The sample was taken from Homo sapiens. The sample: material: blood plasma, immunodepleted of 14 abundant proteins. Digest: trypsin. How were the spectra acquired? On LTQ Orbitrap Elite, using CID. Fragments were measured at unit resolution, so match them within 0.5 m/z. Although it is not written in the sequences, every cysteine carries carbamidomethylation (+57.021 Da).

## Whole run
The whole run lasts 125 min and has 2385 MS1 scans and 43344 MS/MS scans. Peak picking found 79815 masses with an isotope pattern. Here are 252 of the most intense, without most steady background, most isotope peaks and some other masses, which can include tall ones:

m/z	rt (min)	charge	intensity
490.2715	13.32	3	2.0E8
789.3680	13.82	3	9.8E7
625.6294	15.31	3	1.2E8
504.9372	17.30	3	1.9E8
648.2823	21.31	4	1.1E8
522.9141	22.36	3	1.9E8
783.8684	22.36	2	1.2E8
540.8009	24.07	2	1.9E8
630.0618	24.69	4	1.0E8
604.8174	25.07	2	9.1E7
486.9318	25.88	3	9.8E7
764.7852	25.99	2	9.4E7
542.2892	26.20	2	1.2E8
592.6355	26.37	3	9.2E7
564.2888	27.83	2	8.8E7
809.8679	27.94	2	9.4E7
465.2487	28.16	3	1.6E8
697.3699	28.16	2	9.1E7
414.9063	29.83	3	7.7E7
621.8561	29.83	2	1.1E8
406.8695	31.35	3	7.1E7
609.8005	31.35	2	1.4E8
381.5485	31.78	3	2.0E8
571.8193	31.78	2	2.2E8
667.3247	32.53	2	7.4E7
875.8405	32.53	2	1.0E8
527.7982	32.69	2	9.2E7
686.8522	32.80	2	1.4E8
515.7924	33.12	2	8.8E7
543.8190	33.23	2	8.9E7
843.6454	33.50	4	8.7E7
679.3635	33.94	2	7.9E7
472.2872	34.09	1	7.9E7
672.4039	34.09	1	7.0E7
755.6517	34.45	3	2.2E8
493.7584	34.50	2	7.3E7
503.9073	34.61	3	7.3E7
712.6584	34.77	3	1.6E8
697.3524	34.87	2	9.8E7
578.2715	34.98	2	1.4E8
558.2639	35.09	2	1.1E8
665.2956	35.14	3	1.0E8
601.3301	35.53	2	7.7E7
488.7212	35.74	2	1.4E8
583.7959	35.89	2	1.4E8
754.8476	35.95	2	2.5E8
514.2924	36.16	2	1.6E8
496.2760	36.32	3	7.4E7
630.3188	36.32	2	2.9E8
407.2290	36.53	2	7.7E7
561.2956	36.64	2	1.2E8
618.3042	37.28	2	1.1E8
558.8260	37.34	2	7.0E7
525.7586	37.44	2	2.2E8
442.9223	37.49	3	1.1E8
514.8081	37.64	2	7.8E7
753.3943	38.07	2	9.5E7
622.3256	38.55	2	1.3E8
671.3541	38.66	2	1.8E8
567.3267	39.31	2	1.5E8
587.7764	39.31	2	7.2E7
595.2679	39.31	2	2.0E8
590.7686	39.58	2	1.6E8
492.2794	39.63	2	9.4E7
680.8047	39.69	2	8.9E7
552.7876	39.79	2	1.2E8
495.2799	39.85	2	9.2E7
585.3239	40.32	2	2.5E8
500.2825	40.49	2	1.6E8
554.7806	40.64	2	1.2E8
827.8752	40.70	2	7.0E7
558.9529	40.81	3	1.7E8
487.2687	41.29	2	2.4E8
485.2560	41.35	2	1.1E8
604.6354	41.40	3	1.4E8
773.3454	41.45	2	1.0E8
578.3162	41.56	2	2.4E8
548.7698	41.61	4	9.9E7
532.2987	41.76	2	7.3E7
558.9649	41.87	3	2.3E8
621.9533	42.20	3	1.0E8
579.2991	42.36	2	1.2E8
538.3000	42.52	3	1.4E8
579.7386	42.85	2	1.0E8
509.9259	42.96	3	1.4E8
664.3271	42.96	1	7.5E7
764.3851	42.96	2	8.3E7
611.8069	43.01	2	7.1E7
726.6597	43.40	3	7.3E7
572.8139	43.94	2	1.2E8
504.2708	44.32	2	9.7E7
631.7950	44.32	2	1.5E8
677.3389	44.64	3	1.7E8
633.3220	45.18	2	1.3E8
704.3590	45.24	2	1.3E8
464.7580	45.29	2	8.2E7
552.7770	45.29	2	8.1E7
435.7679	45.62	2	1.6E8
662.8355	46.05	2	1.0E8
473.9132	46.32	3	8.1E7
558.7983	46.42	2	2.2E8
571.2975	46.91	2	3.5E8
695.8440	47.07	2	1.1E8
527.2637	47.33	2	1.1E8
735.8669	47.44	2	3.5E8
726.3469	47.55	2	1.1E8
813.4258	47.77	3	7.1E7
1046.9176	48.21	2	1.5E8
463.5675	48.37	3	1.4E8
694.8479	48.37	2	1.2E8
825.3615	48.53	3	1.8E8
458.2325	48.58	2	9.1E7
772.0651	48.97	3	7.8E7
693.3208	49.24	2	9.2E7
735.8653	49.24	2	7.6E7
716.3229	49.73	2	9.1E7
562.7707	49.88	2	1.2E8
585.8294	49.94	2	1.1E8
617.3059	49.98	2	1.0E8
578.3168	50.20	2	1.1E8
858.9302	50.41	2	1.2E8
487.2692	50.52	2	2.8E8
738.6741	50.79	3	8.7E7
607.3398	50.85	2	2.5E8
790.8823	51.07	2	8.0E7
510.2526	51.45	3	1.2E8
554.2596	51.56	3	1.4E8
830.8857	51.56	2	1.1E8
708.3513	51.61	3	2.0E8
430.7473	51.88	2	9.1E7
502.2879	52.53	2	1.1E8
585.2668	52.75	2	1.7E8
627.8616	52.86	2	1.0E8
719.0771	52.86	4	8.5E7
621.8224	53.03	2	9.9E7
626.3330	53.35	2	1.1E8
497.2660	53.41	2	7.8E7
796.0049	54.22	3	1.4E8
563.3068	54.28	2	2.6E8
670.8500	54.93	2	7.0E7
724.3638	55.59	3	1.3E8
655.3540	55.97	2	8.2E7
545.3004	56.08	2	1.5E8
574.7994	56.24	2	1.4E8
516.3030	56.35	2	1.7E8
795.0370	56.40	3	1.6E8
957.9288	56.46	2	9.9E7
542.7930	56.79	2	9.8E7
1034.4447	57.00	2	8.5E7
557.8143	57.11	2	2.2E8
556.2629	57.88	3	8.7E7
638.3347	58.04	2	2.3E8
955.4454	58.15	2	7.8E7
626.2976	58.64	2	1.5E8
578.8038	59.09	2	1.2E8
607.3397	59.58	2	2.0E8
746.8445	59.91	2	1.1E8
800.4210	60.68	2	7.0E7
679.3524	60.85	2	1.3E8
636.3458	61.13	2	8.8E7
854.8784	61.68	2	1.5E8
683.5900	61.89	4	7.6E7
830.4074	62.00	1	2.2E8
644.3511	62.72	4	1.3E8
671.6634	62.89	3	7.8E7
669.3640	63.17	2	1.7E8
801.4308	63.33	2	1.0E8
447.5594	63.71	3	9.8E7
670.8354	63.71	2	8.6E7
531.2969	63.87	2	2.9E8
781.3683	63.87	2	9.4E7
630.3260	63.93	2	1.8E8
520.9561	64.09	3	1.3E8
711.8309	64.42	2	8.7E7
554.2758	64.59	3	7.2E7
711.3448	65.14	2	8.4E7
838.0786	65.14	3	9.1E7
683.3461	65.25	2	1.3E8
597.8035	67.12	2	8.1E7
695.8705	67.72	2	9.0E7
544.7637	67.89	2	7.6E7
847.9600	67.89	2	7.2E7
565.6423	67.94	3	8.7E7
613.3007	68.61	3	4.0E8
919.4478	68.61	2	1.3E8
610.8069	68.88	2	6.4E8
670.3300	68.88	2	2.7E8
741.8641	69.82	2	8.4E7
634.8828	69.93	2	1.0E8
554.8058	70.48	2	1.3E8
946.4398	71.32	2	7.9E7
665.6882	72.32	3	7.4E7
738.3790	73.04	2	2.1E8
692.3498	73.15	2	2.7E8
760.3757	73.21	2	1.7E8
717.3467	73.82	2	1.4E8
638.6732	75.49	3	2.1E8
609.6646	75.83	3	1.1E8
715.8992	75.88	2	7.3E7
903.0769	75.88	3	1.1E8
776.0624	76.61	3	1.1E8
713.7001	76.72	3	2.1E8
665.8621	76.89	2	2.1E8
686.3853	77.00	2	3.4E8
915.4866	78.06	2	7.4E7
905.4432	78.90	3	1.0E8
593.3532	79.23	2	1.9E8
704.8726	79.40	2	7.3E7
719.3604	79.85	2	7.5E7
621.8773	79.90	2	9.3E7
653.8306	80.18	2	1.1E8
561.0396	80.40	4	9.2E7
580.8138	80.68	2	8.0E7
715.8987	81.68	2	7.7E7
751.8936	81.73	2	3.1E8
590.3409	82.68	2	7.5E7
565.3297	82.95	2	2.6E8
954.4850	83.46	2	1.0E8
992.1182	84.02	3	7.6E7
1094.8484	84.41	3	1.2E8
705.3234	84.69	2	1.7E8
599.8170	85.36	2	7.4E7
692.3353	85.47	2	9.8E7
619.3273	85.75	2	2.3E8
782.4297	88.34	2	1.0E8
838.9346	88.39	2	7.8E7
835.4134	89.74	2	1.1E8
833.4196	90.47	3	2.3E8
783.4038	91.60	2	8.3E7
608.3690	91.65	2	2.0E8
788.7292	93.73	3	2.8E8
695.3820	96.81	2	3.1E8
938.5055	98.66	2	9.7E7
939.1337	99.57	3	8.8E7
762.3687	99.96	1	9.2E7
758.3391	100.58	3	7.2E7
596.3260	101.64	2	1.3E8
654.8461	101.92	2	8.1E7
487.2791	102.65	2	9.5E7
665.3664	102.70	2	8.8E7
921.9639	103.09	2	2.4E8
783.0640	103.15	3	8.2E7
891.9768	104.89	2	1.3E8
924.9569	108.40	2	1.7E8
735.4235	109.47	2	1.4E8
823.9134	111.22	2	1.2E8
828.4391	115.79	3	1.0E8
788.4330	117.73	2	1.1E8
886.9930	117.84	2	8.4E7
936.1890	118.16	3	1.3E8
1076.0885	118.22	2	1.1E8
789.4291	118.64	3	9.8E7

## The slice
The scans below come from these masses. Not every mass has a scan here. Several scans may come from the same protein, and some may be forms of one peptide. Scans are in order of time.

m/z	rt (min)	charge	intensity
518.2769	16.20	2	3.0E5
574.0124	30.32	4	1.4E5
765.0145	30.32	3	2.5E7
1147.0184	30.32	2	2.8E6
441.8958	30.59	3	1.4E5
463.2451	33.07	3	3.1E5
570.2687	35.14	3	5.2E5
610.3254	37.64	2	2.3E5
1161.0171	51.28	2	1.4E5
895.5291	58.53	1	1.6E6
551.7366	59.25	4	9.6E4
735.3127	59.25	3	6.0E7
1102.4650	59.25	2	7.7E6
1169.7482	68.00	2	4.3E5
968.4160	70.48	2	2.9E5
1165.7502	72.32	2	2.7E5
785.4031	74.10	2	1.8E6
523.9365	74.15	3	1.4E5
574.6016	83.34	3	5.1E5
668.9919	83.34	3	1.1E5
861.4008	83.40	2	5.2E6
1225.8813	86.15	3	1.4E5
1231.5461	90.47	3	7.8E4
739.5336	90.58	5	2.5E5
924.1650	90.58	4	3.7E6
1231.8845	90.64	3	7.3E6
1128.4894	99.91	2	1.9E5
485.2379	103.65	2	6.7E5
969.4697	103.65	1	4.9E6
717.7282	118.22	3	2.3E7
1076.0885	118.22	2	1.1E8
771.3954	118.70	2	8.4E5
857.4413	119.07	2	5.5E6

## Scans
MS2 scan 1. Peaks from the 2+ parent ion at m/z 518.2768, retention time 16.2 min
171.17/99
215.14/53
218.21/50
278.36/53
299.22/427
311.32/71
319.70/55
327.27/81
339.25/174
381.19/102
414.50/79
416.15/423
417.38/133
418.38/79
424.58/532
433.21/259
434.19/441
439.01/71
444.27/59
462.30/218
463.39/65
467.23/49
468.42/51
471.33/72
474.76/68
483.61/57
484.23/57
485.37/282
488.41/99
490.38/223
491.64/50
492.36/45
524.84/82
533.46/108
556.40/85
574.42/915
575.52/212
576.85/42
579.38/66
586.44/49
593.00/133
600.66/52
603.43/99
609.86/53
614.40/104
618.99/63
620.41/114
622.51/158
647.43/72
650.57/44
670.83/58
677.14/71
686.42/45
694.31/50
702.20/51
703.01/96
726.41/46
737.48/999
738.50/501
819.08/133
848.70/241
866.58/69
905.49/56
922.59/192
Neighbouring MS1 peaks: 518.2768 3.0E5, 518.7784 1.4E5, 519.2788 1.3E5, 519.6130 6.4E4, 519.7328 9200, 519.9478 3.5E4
What each peak is: 171.17 [b2]; 218.21 [y2]; 299.22 [b3]; 416.15 [y4]; 444.27 [b4-H2O]; 462.30 [b4]; 463.39 [b4 isotope]; 485.37 [y5-H2O]; 533.46 [b5]; 556.40 [y6-H2O]; 574.42 [y6]; 575.52 [y6 isotope]; 603.43 [b6-NH3]; 620.41 [b6]; 737.48 [y7]; 738.50 [y7 isotope]; 905.49 [y9-NH3]; 922.59 [y9]
Putative IDs:
* LGQYASPTAK (confident, 99%)

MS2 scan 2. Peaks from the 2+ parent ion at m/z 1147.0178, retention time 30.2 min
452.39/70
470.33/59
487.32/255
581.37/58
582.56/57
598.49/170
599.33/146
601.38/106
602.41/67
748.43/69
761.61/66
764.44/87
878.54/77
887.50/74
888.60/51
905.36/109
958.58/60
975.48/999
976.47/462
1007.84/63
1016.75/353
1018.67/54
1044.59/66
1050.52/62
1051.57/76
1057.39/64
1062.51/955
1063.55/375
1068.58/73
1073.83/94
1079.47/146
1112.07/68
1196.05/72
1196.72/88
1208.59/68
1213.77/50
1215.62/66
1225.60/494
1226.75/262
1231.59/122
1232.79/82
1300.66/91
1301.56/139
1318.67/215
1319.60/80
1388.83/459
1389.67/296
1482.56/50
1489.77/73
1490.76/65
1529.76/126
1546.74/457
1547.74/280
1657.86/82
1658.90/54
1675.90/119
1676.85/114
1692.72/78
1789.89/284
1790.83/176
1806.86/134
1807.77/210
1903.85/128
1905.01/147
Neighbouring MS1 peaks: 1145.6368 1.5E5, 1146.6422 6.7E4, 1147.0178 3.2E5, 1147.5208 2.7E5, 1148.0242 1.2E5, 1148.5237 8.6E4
What each peak is: 470.33 [y4-NH3]; 487.32 [y4 or b4-NH3]; 601.38 [y5]; 764.44 [y6]; 878.54 [y7]; 887.50 [b8-H2O]; 888.60 [b8-H2O isotope]; 905.36 [b8]; 958.58 [y8-NH3]; 975.48 [y8]; 976.47 [y8 isotope]; 1016.75 [y17^2+ or b17^2+]; 1044.59 [y9-H2O]; 1050.52 [b9-H2O]; 1051.57 [b9-NH3]; 1062.51 [y9]; 1063.55 [y9 isotope]; 1068.58 [b9]; 1073.83 [y18^2+]; 1208.59 [y10-NH3]; 1225.60 [y10]; 1226.75 [y10 isotope]; 1231.59 [b10]; 1232.79 [b10 isotope]; 1300.66 [b11-H2O]; 1301.56 [b11-NH3]; 1318.67 [b11]; 1319.60 [b11 isotope]; 1388.83 [y11]; 1389.67 [y11 isotope]; 1489.77 [y12]; 1490.76 [y12 isotope]; 1529.76 [b13]; 1546.74 [y13]; 1547.74 [y13 isotope]; 1657.86 [y14-H2O]; 1658.90 [y14-H2O isotope]; 1675.90 [y14]; 1676.85 [y14 isotope]; 1692.72 [b14]; 1789.89 [y15]; 1790.83 [y15 isotope]; 1806.86 [b15]; 1903.85 [y16 or b16]
Putative IDs:
* FNKNNEGTYYSPNYNPQSR (confident, 99%)

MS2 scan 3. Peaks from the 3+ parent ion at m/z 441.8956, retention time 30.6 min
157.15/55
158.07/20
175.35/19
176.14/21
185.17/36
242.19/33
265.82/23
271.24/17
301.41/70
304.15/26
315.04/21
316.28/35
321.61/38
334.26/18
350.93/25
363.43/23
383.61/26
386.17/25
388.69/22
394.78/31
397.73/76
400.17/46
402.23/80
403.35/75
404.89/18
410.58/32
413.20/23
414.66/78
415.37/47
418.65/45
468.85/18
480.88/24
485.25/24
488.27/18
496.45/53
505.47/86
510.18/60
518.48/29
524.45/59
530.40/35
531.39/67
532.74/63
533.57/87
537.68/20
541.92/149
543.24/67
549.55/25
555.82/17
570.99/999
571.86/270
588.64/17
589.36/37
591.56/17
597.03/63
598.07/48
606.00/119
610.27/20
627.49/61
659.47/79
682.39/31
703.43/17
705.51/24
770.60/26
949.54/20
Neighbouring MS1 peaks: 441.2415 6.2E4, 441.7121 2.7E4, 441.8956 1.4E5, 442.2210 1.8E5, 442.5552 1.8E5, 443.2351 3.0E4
What each peak is: 157.15 [y1-H2O]; 242.19 [b2]; 397.73 [b6^2+]; 402.23 [y3]; 530.40 [y4]; 533.57 [y8-NH3^2+]; 541.92 [y8^2+]; 606.00 [y9^2+]; 659.47 [y5]
Putative IDs:
* IKFEM[+15.9949]EQNLR (fairly confident, 85%)
* other (doubtful, 15%)

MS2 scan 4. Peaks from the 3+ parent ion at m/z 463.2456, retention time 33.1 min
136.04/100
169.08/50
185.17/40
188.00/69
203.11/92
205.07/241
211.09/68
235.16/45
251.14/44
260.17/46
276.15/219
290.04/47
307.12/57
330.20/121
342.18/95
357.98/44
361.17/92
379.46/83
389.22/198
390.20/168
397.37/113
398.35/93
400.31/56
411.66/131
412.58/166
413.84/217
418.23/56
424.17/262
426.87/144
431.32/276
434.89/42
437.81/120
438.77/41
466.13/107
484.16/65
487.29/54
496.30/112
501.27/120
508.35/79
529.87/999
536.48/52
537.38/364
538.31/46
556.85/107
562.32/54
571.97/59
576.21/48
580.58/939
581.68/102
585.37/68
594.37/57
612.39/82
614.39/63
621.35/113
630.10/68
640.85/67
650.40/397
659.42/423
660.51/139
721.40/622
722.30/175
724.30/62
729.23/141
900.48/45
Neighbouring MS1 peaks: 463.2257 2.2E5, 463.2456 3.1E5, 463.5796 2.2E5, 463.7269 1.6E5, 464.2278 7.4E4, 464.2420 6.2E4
What each peak is: 136.04 [immonium Y]; 211.09 [b2-H2O]; 260.17 [y2]; 330.20 [b3]; 397.37 [y3]; 437.81 [b8-H2O^2+]; 484.16 [b5-H2O]; 487.29 [b9-H2O^2+]; 496.30 [y4]; 501.27 [y8^2+]; 529.87 [y9^2+]; 580.58 [y10^2+]; 621.35 [b11^2+]; 659.42 [y5]; 660.51 [y5 isotope]; 729.23 [b7]
Putative IDs:
* [+27.9949]-AETGDKVYVHLK (fairly confident, 90%)

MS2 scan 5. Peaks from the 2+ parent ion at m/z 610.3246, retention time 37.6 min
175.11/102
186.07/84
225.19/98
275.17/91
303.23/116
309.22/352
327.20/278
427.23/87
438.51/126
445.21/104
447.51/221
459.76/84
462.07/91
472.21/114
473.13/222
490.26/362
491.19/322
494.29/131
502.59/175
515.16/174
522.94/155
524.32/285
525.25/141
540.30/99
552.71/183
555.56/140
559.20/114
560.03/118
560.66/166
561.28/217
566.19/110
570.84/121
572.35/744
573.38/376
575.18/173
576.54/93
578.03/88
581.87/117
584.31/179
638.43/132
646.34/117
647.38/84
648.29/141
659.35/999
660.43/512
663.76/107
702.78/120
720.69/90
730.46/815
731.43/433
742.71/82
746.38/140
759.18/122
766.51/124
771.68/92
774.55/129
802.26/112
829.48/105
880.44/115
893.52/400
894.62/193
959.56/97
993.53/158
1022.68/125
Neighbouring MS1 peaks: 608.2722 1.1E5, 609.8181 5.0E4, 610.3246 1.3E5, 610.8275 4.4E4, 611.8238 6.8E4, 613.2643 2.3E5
What each peak is: 175.11 [y1]; 303.23 [y2]; 309.22 [b3-H2O]; 327.20 [b3]; 447.51 [y8^2+]; 472.21 [b4-H2O]; 473.13 [b4-NH3]; 490.26 [b4]; 561.28 [b5]; 572.35 [y5]; 573.38 [y5 isotope]; 648.29 [b6]; 659.35 [y6]; 660.43 [y6 isotope]; 730.46 [y7]; 731.43 [y7 isotope]; 893.52 [y8]; 894.62 [y8 isotope]
Putative IDs:
* [+27.9949]-LGQYASPTAKR (leaning, 70%)
* other (doubtful, 30%)

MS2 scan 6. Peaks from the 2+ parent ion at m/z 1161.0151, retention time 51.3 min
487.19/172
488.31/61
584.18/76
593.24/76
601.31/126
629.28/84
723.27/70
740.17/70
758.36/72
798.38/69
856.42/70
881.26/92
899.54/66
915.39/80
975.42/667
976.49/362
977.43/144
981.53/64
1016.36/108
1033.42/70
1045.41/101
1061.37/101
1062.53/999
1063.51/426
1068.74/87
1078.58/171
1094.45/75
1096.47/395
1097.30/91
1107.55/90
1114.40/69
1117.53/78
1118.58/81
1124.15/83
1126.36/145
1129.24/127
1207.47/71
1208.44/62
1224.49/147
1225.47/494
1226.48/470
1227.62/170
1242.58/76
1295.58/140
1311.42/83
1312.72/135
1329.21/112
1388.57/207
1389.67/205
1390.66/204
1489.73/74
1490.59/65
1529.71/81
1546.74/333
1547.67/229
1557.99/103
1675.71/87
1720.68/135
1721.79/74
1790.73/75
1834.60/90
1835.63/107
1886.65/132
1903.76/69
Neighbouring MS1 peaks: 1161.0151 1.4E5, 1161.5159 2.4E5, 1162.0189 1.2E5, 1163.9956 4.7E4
Compared with scan 2, this peptide measures about 27.99 Da heavier. Shared peaks include scan 2's y5, y8, y9, y10, y11, y12, y13 and y14. Moved by the same mass: that scan's b9 to 1096.47, b14 to 1720.68, b15 to 1834.60.
What each peak is: 487.19 [y4]; 488.31 [y4 isotope]; 584.18 [y5-NH3]; 601.31 [y5]; 629.28 [b5-NH3]; 758.36 [b6-NH3]; 915.39 [b8-H2O]; 975.42 [y8]; 976.49 [y8 isotope]; 1016.36 [y17^2+]; 1045.41 [y9-NH3]; 1062.53 [y9]; 1063.51 [y9 isotope]; 1096.47 [b9]; 1097.30 [b9 isotope]; 1207.47 [y10-H2O]; 1225.47 [y10]; 1226.48 [y10 isotope]; 1242.58 [b10-NH3]; 1388.57 [y11]; 1389.67 [y11 isotope]; 1489.73 [y12]; 1490.59 [y12 isotope]; 1529.71 [y13-NH3 or a13]; 1546.74 [y13]; 1547.67 [y13 isotope]; 1675.71 [y14]; 1720.68 [b14]; 1721.79 [b14 isotope]; 1834.60 [b15]; 1835.63 [b15 isotope]
Putative IDs:
* [+27.9949]-FNKNNEGTYYSPNYNPQSR (fairly confident, 85%)
* other (doubtful, 15%)

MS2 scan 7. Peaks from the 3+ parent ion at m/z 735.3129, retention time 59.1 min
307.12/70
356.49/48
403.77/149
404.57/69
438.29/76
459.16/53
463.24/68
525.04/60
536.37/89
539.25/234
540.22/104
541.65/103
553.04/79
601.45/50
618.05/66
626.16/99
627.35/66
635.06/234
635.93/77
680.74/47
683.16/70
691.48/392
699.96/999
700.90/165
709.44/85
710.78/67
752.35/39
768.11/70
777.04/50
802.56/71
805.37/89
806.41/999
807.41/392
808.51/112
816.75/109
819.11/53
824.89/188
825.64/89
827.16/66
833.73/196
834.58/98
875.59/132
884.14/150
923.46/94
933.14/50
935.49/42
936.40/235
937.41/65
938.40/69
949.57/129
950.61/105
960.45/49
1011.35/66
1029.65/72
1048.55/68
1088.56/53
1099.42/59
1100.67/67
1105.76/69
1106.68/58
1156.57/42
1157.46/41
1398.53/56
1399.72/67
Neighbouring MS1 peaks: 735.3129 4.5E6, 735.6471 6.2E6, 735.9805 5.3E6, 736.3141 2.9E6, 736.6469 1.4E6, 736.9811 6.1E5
What each peak is: 307.12 [y2]; 438.29 [y3]; 525.04 [y9^2+]; 539.25 [y4]; 540.22 [y4 isotope]; 541.65 [b9-H2O^2+ or b9-NH3^2+]; 635.06 [y11^2+]; 699.96 [b12^2+]; 709.44 [y6]; 777.04 [b14^2+]; 802.56 [y14^2+]; 805.37 [b7]; 806.41 [y7]; 807.41 [y7 isotope]; 833.73 [b15^2+]; 884.14 [b16^2+]; 936.40 [b8]; 937.41 [b8 isotope]; 949.57 [b17^2+]; 1029.65 [b18^2+]; 1048.55 [y9]; 1088.56 [y10-NH3]; 1099.42 [b9]; 1156.57 [b10]; 1398.53 [b12]; 1399.72 [y12]
Putative IDs:
* MHSMNGFMYGNQPGLTMCK (confident, 99%)

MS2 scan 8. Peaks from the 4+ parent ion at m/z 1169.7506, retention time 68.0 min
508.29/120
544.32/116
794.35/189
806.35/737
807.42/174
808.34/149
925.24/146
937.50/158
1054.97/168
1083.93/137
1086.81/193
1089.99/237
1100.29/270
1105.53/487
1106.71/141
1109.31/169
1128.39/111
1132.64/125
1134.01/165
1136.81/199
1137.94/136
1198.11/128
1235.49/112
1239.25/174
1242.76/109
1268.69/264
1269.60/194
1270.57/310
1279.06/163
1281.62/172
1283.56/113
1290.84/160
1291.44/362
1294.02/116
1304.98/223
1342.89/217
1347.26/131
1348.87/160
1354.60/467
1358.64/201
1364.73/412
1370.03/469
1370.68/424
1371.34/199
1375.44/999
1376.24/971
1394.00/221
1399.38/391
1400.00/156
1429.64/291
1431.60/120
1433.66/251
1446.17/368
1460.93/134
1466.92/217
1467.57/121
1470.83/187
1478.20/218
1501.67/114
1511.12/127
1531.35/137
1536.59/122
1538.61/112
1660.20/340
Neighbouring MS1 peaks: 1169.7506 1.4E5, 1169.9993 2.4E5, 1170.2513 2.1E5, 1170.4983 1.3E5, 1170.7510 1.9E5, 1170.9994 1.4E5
What each peak is: 806.35 [y7]; 807.42 [y7 isotope]; 1105.53 [y10]; 1106.71 [y10 isotope]; 1268.69 [y11]; 1269.60 [y11 isotope]; 1290.84 [b33^3+]; 1370.68 [b23^2+]; 1375.44 [y35^3+]; 1399.38 [y12]; 1470.83 [b25-H2O^2+]; 1536.59 [b26^2+]
Putative IDs:
* MFTTAPDQVDKEDEDFQESNKM[+15.9949]HSMNGFMYGNQPGLTMCK at M+1 (fairly confident, 85%)
* other (doubtful, 15%)

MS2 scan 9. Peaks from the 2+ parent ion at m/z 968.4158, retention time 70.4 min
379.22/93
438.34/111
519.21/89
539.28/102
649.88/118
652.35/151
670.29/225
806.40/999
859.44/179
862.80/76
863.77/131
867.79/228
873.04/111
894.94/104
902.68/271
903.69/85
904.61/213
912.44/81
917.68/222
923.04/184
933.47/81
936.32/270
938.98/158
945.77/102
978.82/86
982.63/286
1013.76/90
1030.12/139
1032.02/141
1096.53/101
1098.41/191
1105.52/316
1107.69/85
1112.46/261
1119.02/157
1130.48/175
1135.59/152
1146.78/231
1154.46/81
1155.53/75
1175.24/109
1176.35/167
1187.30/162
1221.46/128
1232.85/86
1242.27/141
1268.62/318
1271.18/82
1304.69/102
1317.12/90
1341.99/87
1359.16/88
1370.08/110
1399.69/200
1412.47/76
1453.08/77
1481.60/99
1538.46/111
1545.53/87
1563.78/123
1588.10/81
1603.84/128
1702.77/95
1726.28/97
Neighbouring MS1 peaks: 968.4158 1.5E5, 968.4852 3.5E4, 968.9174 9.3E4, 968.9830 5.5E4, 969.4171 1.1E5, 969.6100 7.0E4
Relative to scan 7, the neutral mass is about 268.10 Da lighter. Recurring here: scan 7's y3, y4, y7 and y12. Moved by the same mass: scan 7's b12 to 1130.48 (b10 here).
What each peak is: 438.34 [y3]; 519.21 [b5-H2O]; 539.28 [y4]; 652.35 [y5]; 806.40 [y7]; 859.44 [y15^2+]; 1105.52 [y10]; 1112.46 [b10-H2O]; 1130.48 [b10]; 1268.62 [y11]; 1399.69 [y12]; 1481.60 [b14-NH3]; 1603.84 [y14]
Putative IDs:
* SMNGFMYGNQPGLTMCK (confident, 99%)

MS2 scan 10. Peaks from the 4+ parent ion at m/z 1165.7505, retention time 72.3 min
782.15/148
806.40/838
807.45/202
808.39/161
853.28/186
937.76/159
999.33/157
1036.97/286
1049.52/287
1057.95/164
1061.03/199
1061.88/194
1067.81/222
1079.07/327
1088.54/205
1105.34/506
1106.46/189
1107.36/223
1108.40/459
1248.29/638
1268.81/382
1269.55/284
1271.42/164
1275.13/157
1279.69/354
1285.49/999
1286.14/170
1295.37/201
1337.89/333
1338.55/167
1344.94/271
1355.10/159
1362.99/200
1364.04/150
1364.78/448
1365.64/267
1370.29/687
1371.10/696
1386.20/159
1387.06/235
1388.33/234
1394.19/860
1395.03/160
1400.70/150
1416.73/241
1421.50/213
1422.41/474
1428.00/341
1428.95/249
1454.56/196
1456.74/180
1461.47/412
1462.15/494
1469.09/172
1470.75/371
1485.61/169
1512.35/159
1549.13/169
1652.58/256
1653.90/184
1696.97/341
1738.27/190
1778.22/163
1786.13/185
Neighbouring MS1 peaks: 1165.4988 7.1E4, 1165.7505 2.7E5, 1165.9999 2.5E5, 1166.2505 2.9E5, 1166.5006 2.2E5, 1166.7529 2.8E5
What each peak is: 806.40 [y7]; 807.45 [y7 isotope]; 1036.97 [y18^2+]; 1088.54 [y10-NH3 or b10-H2O]; 1105.34 [y10]; 1268.81 [y11]; 1337.89 [y34^3+]; 1362.99 [b23^2+]; 1370.29 [y35^3+]; 1469.09 [y25^2+]; 1778.22 [b30^2+]
Putative IDs:
* MFTTAPDQVDKEDEDFQESNKMHSMNGFMYGNQPGLTMCK at M+1 (fairly confident, 85%)
* other (doubtful, 15%)

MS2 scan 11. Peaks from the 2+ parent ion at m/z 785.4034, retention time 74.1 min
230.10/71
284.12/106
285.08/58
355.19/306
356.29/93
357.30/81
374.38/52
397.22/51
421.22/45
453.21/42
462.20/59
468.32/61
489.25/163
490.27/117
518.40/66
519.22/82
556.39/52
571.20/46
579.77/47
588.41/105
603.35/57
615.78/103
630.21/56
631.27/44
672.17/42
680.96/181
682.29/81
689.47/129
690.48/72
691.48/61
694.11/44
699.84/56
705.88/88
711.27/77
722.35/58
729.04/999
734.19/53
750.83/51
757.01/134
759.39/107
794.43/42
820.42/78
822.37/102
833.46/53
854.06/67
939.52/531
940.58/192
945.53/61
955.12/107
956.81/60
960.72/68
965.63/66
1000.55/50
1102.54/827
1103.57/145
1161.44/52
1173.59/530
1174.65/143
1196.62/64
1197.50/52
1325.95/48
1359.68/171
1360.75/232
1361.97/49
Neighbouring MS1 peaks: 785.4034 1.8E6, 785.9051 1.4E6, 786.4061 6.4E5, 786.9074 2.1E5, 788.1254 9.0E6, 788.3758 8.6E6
What each peak is: 374.38 [y3]; 397.22 [b3]; 468.32 [b4]; 489.25 [y4]; 588.41 [y5]; 603.35 [a5]; 689.47 [y6]; 690.48 [y6 isotope]; 729.04 [y12^2+]; 759.39 [y7-NH3]; 794.43 [b6]; 939.52 [y8]; 940.58 [y8 isotope]; 1102.54 [y9]; 1103.57 [y9 isotope]; 1173.59 [y10]; 1174.65 [y10 isotope]; 1196.62 [b10]; 1197.50 [b10 isotope]; 1359.68 [y11]
Putative IDs:
* IPWAYYSTVDQVK (confident, 99%)

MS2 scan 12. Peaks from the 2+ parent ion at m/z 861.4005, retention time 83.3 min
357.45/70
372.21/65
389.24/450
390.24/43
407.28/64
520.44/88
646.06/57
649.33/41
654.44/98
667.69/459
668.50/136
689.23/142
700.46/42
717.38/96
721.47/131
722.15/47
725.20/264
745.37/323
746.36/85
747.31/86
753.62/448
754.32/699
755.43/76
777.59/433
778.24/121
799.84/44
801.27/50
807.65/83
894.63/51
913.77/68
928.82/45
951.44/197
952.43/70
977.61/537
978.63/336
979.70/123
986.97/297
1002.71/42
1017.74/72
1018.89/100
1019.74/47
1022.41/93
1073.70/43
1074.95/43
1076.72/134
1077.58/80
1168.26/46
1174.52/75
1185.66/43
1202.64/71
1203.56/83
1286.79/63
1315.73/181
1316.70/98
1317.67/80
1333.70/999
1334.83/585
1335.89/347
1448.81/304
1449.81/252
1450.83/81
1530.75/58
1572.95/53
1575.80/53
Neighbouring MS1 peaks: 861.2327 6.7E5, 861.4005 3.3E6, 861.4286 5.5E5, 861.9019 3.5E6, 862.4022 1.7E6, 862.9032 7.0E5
What each peak is: 372.21 [b3-NH3]; 389.24 [b3]; 407.28 [y3]; 520.44 [y4]; 649.33 [y5]; 667.69 [y11^2+]; 717.38 [a6]; 725.20 [y12^2+]; 745.37 [b6]; 746.36 [b6 isotope]; 777.59 [y6]; 977.61 [y8]; 978.63 [y8 isotope]; 1073.70 [b9]; 1076.72 [y9]; 1077.58 [y9 isotope]; 1185.66 [b10-NH3]; 1202.64 [b10]; 1315.73 [b11]; 1333.70 [y11]; 1334.83 [y11 isotope]; 1448.81 [y12]; 1449.81 [y12 isotope]; 1575.80 [b13]
Putative IDs:
* CLDPCVISQEIMEK (confident, 99%)

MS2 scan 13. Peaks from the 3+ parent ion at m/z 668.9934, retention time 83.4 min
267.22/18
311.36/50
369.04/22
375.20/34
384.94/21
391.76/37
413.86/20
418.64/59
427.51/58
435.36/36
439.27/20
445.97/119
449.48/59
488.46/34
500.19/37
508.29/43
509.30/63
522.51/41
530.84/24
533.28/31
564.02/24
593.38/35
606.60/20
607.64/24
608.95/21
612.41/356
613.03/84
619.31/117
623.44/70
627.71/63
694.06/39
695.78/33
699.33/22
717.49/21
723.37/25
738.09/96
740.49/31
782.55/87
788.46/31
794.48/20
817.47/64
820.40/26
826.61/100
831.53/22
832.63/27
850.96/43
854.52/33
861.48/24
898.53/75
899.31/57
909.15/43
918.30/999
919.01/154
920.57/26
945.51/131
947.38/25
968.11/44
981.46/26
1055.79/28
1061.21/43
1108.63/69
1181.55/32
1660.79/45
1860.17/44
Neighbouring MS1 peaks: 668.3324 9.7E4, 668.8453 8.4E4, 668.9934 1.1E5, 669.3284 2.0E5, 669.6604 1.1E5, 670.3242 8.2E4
What each peak is: 375.20 [y3]; 391.76 [y6^2+]; 449.48 [b10^2+]; 488.46 [y4]; 508.29 [b7-H2O]; 530.84 [b11^2+]; 612.41 [b12^2+]; 619.31 [y5]; 623.44 [y9^2+]; 694.06 [b13^2+]; 740.49 [y11^2+]; 782.55 [y6]; 817.47 [y13-H2O^2+]; 826.61 [y13^2+]; 918.30 [y16^2+]; 945.51 [y7]; 1108.63 [y8]
Putative IDs:
* AVGS[-18.0106]GATFSHYYYMILSR (tentative, 50%)
* AVGSGAT[-18.0106]FSHYYYMILSR (doubtful, 30%)
* other (doubtful, 20%)
The peaks do not settle the modification site.

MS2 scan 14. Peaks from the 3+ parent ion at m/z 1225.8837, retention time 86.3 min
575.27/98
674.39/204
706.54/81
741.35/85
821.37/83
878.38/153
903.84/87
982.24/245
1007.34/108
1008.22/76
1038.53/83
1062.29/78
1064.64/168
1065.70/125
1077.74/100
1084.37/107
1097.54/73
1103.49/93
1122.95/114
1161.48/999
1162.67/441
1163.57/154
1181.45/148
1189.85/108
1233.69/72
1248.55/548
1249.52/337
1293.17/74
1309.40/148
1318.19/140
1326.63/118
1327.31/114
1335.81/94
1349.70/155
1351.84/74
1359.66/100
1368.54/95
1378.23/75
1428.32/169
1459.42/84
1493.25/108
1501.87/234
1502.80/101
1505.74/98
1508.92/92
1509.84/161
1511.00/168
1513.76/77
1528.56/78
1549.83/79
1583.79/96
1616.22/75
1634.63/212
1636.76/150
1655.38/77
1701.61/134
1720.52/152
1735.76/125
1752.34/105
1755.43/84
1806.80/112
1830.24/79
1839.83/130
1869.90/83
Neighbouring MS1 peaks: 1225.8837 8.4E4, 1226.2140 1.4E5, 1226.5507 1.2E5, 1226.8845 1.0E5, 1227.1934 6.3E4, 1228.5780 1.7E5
What each peak is: 674.39 [b6]; 821.37 [y7]; 878.38 [y8]; 903.84 [y17^2+]; 1007.34 [y9]; 1008.22 [y9 isotope]; 1161.48 [y11]; 1162.67 [y11 isotope]; 1248.55 [y12 or b11]; 1349.70 [b12]; 1428.32 [b26^2+]; 1501.87 [y27^2+]; 1505.74 [y14]; 1634.63 [y15]; 1735.76 [y16]; 1806.80 [y17]; 1869.90 [b16]
Putative IDs:
* AD[-18.0106]DKVYPGEQYTYMLLATEEQSPGEGDGNCVTR (doubtful, 15%)
* ADD[-18.0106]KVYPGEQYTYMLLATEEQSPGEGDGNCVTR (doubtful, 15%)
* ADDKVYPGEQYT[-18.0106]YMLLATEEQSPGEGDGNCVTR (doubtful, 5%)
* other (leaning, 65%)
The peaks do not settle the modification site.

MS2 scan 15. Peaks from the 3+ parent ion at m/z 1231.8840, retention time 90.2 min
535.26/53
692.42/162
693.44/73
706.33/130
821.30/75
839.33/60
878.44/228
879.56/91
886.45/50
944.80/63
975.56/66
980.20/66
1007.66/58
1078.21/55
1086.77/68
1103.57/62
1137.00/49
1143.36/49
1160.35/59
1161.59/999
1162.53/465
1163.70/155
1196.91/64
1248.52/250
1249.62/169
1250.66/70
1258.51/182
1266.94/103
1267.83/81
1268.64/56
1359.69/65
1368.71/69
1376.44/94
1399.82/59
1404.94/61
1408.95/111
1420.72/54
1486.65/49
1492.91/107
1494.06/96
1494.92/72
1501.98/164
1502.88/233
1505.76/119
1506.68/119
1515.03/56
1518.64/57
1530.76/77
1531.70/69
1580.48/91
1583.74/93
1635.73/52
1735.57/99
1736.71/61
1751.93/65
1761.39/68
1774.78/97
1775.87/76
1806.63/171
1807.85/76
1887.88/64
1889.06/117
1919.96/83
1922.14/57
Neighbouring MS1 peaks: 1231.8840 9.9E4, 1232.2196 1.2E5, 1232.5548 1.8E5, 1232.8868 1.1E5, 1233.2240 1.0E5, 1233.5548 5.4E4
What each peak is: 535.26 [y4]; 692.42 [b6]; 693.44 [b6 isotope]; 706.33 [y6]; 821.30 [y7]; 878.44 [y8]; 879.56 [y8 isotope]; 975.56 [b9]; 980.20 [b17^2+]; 1103.57 [b10]; 1161.59 [y11]; 1162.53 [y11 isotope]; 1248.52 [y12]; 1249.62 [y12 isotope]; 1258.51 [b22-NH3^2+ or b22-H2O^2+]; 1266.94 [b22^2+]; 1376.44 [y13]; 1399.82 [b25-H2O^2+]; 1408.95 [b25^2+]; 1492.91 [y27-H2O^2+]; 1501.98 [y27^2+]; 1505.76 [y14]; 1506.68 [y14 isotope]; 1530.76 [b13]; 1531.70 [b13 isotope]; 1580.48 [b29^2+]; 1735.57 [y16]; 1736.71 [y16 isotope]; 1774.78 [b15]; 1775.87 [b15 isotope]; 1806.63 [y17]; 1887.88 [b16]; 1919.96 [y18]
Putative IDs:
* ADDKVYPGEQYTYMLLATEEQSPGEGDGNCVTR (confident, 99%)

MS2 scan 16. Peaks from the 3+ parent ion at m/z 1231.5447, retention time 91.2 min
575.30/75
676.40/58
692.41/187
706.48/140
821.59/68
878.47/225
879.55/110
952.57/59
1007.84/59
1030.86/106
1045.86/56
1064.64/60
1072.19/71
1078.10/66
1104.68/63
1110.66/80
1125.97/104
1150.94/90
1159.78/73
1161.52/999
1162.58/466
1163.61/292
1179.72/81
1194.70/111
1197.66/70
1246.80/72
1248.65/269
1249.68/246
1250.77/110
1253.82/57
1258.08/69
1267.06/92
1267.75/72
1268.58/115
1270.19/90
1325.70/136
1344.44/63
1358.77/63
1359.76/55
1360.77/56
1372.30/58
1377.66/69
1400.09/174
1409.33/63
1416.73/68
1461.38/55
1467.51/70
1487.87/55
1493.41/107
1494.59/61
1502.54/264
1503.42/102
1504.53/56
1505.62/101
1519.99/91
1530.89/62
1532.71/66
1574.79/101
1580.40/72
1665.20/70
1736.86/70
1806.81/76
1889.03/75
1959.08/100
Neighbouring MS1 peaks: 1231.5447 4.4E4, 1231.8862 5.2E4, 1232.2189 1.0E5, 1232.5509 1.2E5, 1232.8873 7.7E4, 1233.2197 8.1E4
What each peak is: none made
Putative IDs: no peptide assigned

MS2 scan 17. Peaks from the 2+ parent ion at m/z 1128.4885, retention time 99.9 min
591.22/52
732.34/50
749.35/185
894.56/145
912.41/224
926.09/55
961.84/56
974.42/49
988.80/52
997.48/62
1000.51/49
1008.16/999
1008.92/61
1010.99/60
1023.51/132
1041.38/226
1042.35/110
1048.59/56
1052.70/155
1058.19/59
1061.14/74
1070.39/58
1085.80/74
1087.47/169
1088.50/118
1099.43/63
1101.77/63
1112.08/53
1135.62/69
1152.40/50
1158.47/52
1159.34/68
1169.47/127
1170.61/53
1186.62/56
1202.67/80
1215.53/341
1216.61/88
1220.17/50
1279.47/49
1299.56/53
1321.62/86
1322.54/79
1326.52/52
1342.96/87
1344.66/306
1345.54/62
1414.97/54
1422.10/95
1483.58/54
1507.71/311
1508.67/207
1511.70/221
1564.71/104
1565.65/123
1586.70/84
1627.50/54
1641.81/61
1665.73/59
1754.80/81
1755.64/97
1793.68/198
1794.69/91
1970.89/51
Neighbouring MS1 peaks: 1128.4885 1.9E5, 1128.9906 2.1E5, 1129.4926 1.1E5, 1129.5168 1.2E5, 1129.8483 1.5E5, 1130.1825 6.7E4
What each peak is: 591.22 [y5]; 732.34 [y7-NH3]; 749.35 [y7]; 912.41 [y8]; 974.42 [b9]; 1023.51 [y9-H2O]; 1041.38 [y9]; 1042.35 [y9 isotope]; 1070.39 [b10-NH3]; 1087.47 [b10]; 1088.50 [b10 isotope]; 1152.40 [y10-NH3]; 1169.47 [y10]; 1170.61 [y10 isotope]; 1215.53 [b11]; 1216.61 [b11 isotope]; 1326.52 [b12-H2O]; 1344.66 [b12]; 1345.54 [b12 isotope]; 1507.71 [b13]; 1508.67 [b13 isotope]; 1564.71 [b14]; 1565.65 [b14 isotope]; 1641.81 [y14]; 1665.73 [b15]; 1754.80 [y15]; 1755.64 [y15 isotope]; 1793.68 [b16]; 1794.69 [b16 isotope]
Putative IDs:
* AACAQLN[-17.0265]DFLQEYGTQGCQV (tentative, 55%)
* AACAQ[-17.0265]LNDFLQEYGTQGCQV (doubtful, 10%)
* other (doubtful, 35%)
The peaks do not settle the modification site.

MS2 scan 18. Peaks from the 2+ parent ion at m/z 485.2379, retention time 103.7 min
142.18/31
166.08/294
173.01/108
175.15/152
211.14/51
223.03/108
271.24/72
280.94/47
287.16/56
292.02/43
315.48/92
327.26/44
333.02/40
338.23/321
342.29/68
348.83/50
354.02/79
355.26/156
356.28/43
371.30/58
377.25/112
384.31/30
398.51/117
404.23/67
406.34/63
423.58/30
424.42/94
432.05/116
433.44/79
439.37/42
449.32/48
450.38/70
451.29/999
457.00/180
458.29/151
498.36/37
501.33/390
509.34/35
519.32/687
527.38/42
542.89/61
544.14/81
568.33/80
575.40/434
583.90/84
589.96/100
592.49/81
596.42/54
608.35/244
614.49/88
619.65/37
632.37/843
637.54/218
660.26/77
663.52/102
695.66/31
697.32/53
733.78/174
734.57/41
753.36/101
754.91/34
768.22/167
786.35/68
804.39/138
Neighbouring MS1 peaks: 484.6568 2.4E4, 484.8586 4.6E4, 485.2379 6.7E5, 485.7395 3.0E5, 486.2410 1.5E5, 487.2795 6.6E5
What each peak is: 166.08 [y1]; 338.23 [y3]; 433.44 [y4-H2O]; 451.29 [y4]; 501.33 [b5-H2O]; 519.32 [b5]; 614.49 [b6-H2O]; 632.37 [b6]; 637.54 [y5]; 786.35 [b8-H2O]; 804.39 [b8]
Putative IDs:
* GSSTWLTAF (confident, 99%)

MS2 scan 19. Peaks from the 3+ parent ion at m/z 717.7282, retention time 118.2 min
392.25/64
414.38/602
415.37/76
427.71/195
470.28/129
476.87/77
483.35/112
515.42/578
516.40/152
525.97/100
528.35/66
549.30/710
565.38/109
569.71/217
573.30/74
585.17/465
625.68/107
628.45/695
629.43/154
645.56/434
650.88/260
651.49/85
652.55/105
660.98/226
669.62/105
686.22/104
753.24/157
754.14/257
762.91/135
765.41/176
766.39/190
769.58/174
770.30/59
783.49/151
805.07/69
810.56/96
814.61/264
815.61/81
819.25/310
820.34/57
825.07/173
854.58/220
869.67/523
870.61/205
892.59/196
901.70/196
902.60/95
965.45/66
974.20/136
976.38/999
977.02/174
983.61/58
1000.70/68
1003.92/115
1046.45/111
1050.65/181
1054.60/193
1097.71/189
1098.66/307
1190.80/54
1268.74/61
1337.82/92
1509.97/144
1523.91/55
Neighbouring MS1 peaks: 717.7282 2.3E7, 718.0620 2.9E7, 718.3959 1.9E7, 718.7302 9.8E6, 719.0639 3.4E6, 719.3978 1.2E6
What each peak is: 414.38 [y4]; 415.37 [y4 isotope]; 515.42 [y5]; 516.40 [y5 isotope]; 549.30 [y10^2+]; 585.17 [y11^2+]; 628.45 [y6]; 629.43 [y6 isotope]; 652.55 [b6]; 669.62 [b13^2+]; 765.41 [b7]; 814.61 [y7]; 815.61 [y7 isotope]; 819.25 [b15^2+]; 869.67 [b16^2+]; 901.70 [y8]; 902.60 [y8 isotope]; 965.45 [b9-H2O]; 976.38 [y18^2+]; 983.61 [b9]; 1000.70 [y9]; 1054.60 [b10]; 1097.71 [y10]; 1337.82 [b13]; 1523.91 [b14]
Putative IDs:
* SLPAPWLSMAPVSWITPGLK (confident, 99%)

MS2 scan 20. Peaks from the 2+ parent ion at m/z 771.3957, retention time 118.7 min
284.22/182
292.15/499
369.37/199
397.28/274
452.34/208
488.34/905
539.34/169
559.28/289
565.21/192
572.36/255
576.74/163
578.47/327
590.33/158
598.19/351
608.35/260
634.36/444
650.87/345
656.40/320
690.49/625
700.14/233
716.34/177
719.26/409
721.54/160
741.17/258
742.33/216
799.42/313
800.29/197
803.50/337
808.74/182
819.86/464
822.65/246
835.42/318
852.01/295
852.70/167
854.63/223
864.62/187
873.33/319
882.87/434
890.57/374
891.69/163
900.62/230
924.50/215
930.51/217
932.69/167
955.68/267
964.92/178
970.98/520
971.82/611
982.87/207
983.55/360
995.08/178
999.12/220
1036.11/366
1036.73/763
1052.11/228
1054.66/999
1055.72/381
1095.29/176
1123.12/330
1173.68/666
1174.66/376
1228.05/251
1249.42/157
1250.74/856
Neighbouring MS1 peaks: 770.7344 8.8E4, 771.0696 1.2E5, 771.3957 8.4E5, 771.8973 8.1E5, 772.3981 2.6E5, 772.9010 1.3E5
Relative to scan 19, this peptide measures about 609.39 Da lighter. Shared peaks include that scan's b9 and b10. Moved by the same mass: that scan's y8 to 292.15 (y2 here), y10 to 488.34 (y4 here).
What each peak is: 292.15 [y2]; 369.37 [b4]; 488.34 [y4]; 559.28 [y5]; 634.36 [b6-H2O]; 690.49 [y6]; 852.70 [b8]; 890.57 [y8]; 891.69 [y8 isotope]; 983.55 [b9]; 1054.66 [b10]; 1055.72 [b10 isotope]; 1173.68 [y10]; 1174.66 [y10 isotope]; 1250.74 [b12]
Putative IDs:
* SLPAPWLSMAPVSW (leaning, 80%)
* other (doubtful, 20%)

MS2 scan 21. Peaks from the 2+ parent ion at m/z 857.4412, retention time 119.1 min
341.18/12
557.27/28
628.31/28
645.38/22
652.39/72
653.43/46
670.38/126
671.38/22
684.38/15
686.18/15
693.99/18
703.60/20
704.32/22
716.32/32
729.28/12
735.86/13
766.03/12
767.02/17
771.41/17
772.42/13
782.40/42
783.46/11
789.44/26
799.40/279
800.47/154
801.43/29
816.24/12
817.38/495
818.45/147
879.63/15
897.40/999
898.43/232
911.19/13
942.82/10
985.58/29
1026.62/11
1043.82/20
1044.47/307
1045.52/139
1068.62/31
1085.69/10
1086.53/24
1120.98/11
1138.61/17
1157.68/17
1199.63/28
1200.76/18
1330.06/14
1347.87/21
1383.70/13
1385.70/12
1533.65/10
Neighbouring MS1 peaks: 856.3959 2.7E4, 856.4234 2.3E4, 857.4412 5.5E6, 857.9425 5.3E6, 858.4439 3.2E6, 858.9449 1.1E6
What each peak is: 557.27 [b5]; 628.31 [y5]; 652.39 [b6-H2O]; 670.38 [b6]; 671.38 [b6 isotope]; 729.28 [y6]; 782.40 [y7-H2O]; 783.46 [y7-H2O isotope]; 789.44 [a7]; 799.40 [b7-H2O]; 800.47 [b7-H2O isotope]; 817.38 [b7]; 818.45 [b7 isotope]; 897.40 [y8]; 898.43 [y8 isotope]; 985.58 [b9]; 1044.47 [y9]; 1045.52 [y9 isotope]; 1068.62 [b10-H2O]; 1086.53 [b10]; 1199.63 [b11]; 1200.76 [b11 isotope]
Putative IDs:
* IDTINLFPATLFDAY (confident, 99%)

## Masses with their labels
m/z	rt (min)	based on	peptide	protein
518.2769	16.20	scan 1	LGQYASPTAK	C4B (or a close relative)
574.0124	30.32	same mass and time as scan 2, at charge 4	FNKNNEGTYYSPNYNPQSR	CP
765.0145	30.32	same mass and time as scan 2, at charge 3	FNKNNEGTYYSPNYNPQSR	CP
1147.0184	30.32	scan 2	FNKNNEGTYYSPNYNPQSR	CP
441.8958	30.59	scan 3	IKFEM[+15.9949]EQNLR	KRT9 (or a close relative), a contaminant
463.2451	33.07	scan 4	[+27.9949]-AETGDKVYVHLK	CP
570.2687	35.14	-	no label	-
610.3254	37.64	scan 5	[+27.9949]-LGQYASPTAKR (uncertain)	C4B (or a close relative), if the peptide is right
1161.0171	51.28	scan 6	[+27.9949]-FNKNNEGTYYSPNYNPQSR	CP
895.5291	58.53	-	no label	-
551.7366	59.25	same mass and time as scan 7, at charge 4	MHSMNGFMYGNQPGLTMCK	CP
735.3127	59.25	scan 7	MHSMNGFMYGNQPGLTMCK	CP
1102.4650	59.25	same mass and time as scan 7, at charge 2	MHSMNGFMYGNQPGLTMCK	CP
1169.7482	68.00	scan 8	MFTTAPDQVDKEDEDFQESNKM[+15.9949]HSMNGFMYGNQPGLTMCK at M+1	CP
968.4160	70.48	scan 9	SMNGFMYGNQPGLTMCK	CP
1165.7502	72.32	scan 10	MFTTAPDQVDKEDEDFQESNKMHSMNGFMYGNQPGLTMCK at M+1	CP
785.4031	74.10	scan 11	IPWAYYSTVDQVK	CP
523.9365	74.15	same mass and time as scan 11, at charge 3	IPWAYYSTVDQVK	CP
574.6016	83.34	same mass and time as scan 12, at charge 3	CLDPCVISQEIMEK	CFHR2
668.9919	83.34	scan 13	AVGS[-18.0106]GATFSHYYYMILSR (only a guess)	C4B (or a close relative), if the peptide is right
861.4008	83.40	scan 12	CLDPCVISQEIMEK	CFHR2
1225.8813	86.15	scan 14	AD[-18.0106]DKVYPGEQYTYMLLATEEQSPGEGDGNCVTR (only a guess)	CP, if the peptide is right
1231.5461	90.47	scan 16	no label	-
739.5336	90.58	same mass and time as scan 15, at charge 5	ADDKVYPGEQYTYMLLATEEQSPGEGDGNCVTR	CP
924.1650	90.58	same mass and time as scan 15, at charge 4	ADDKVYPGEQYTYMLLATEEQSPGEGDGNCVTR	CP
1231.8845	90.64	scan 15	ADDKVYPGEQYTYMLLATEEQSPGEGDGNCVTR	CP
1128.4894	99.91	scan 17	AACAQLN[-17.0265]DFLQEYGTQGCQV (uncertain)	C4B (or a close relative), if the peptide is right
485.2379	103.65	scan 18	GSSTWLTAF	C4B
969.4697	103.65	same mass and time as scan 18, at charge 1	GSSTWLTAF	C4B
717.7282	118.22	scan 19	SLPAPWLSMAPVSWITPGLK	A1BG
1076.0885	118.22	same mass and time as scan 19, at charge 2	SLPAPWLSMAPVSWITPGLK	A1BG
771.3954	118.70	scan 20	SLPAPWLSMAPVSW (uncertain)	A1BG, if the peptide is right
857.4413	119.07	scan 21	IDTINLFPATLFDAY	CP

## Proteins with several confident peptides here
- Scans 1 and 18: 2 peptides of Complement C4-B (C4B, P0C0L5). These scans cover residues 691-700 and 1073-1081 of its 1744 residues. 1 of the peptides could also come from a close relative. Scans 5, 13 and 17 may belong here too.
- Scans 2, 4, 6, 7, 8, 9, 10, 11, 15 and 21: 8 peptides of Ceruloplasmin (CP, P00450). These scans cover residues 99-110, 145-177, 311-325, 482-500, 599-638 and 875-887 of its 1065 residues. Scan 14 may belong here too.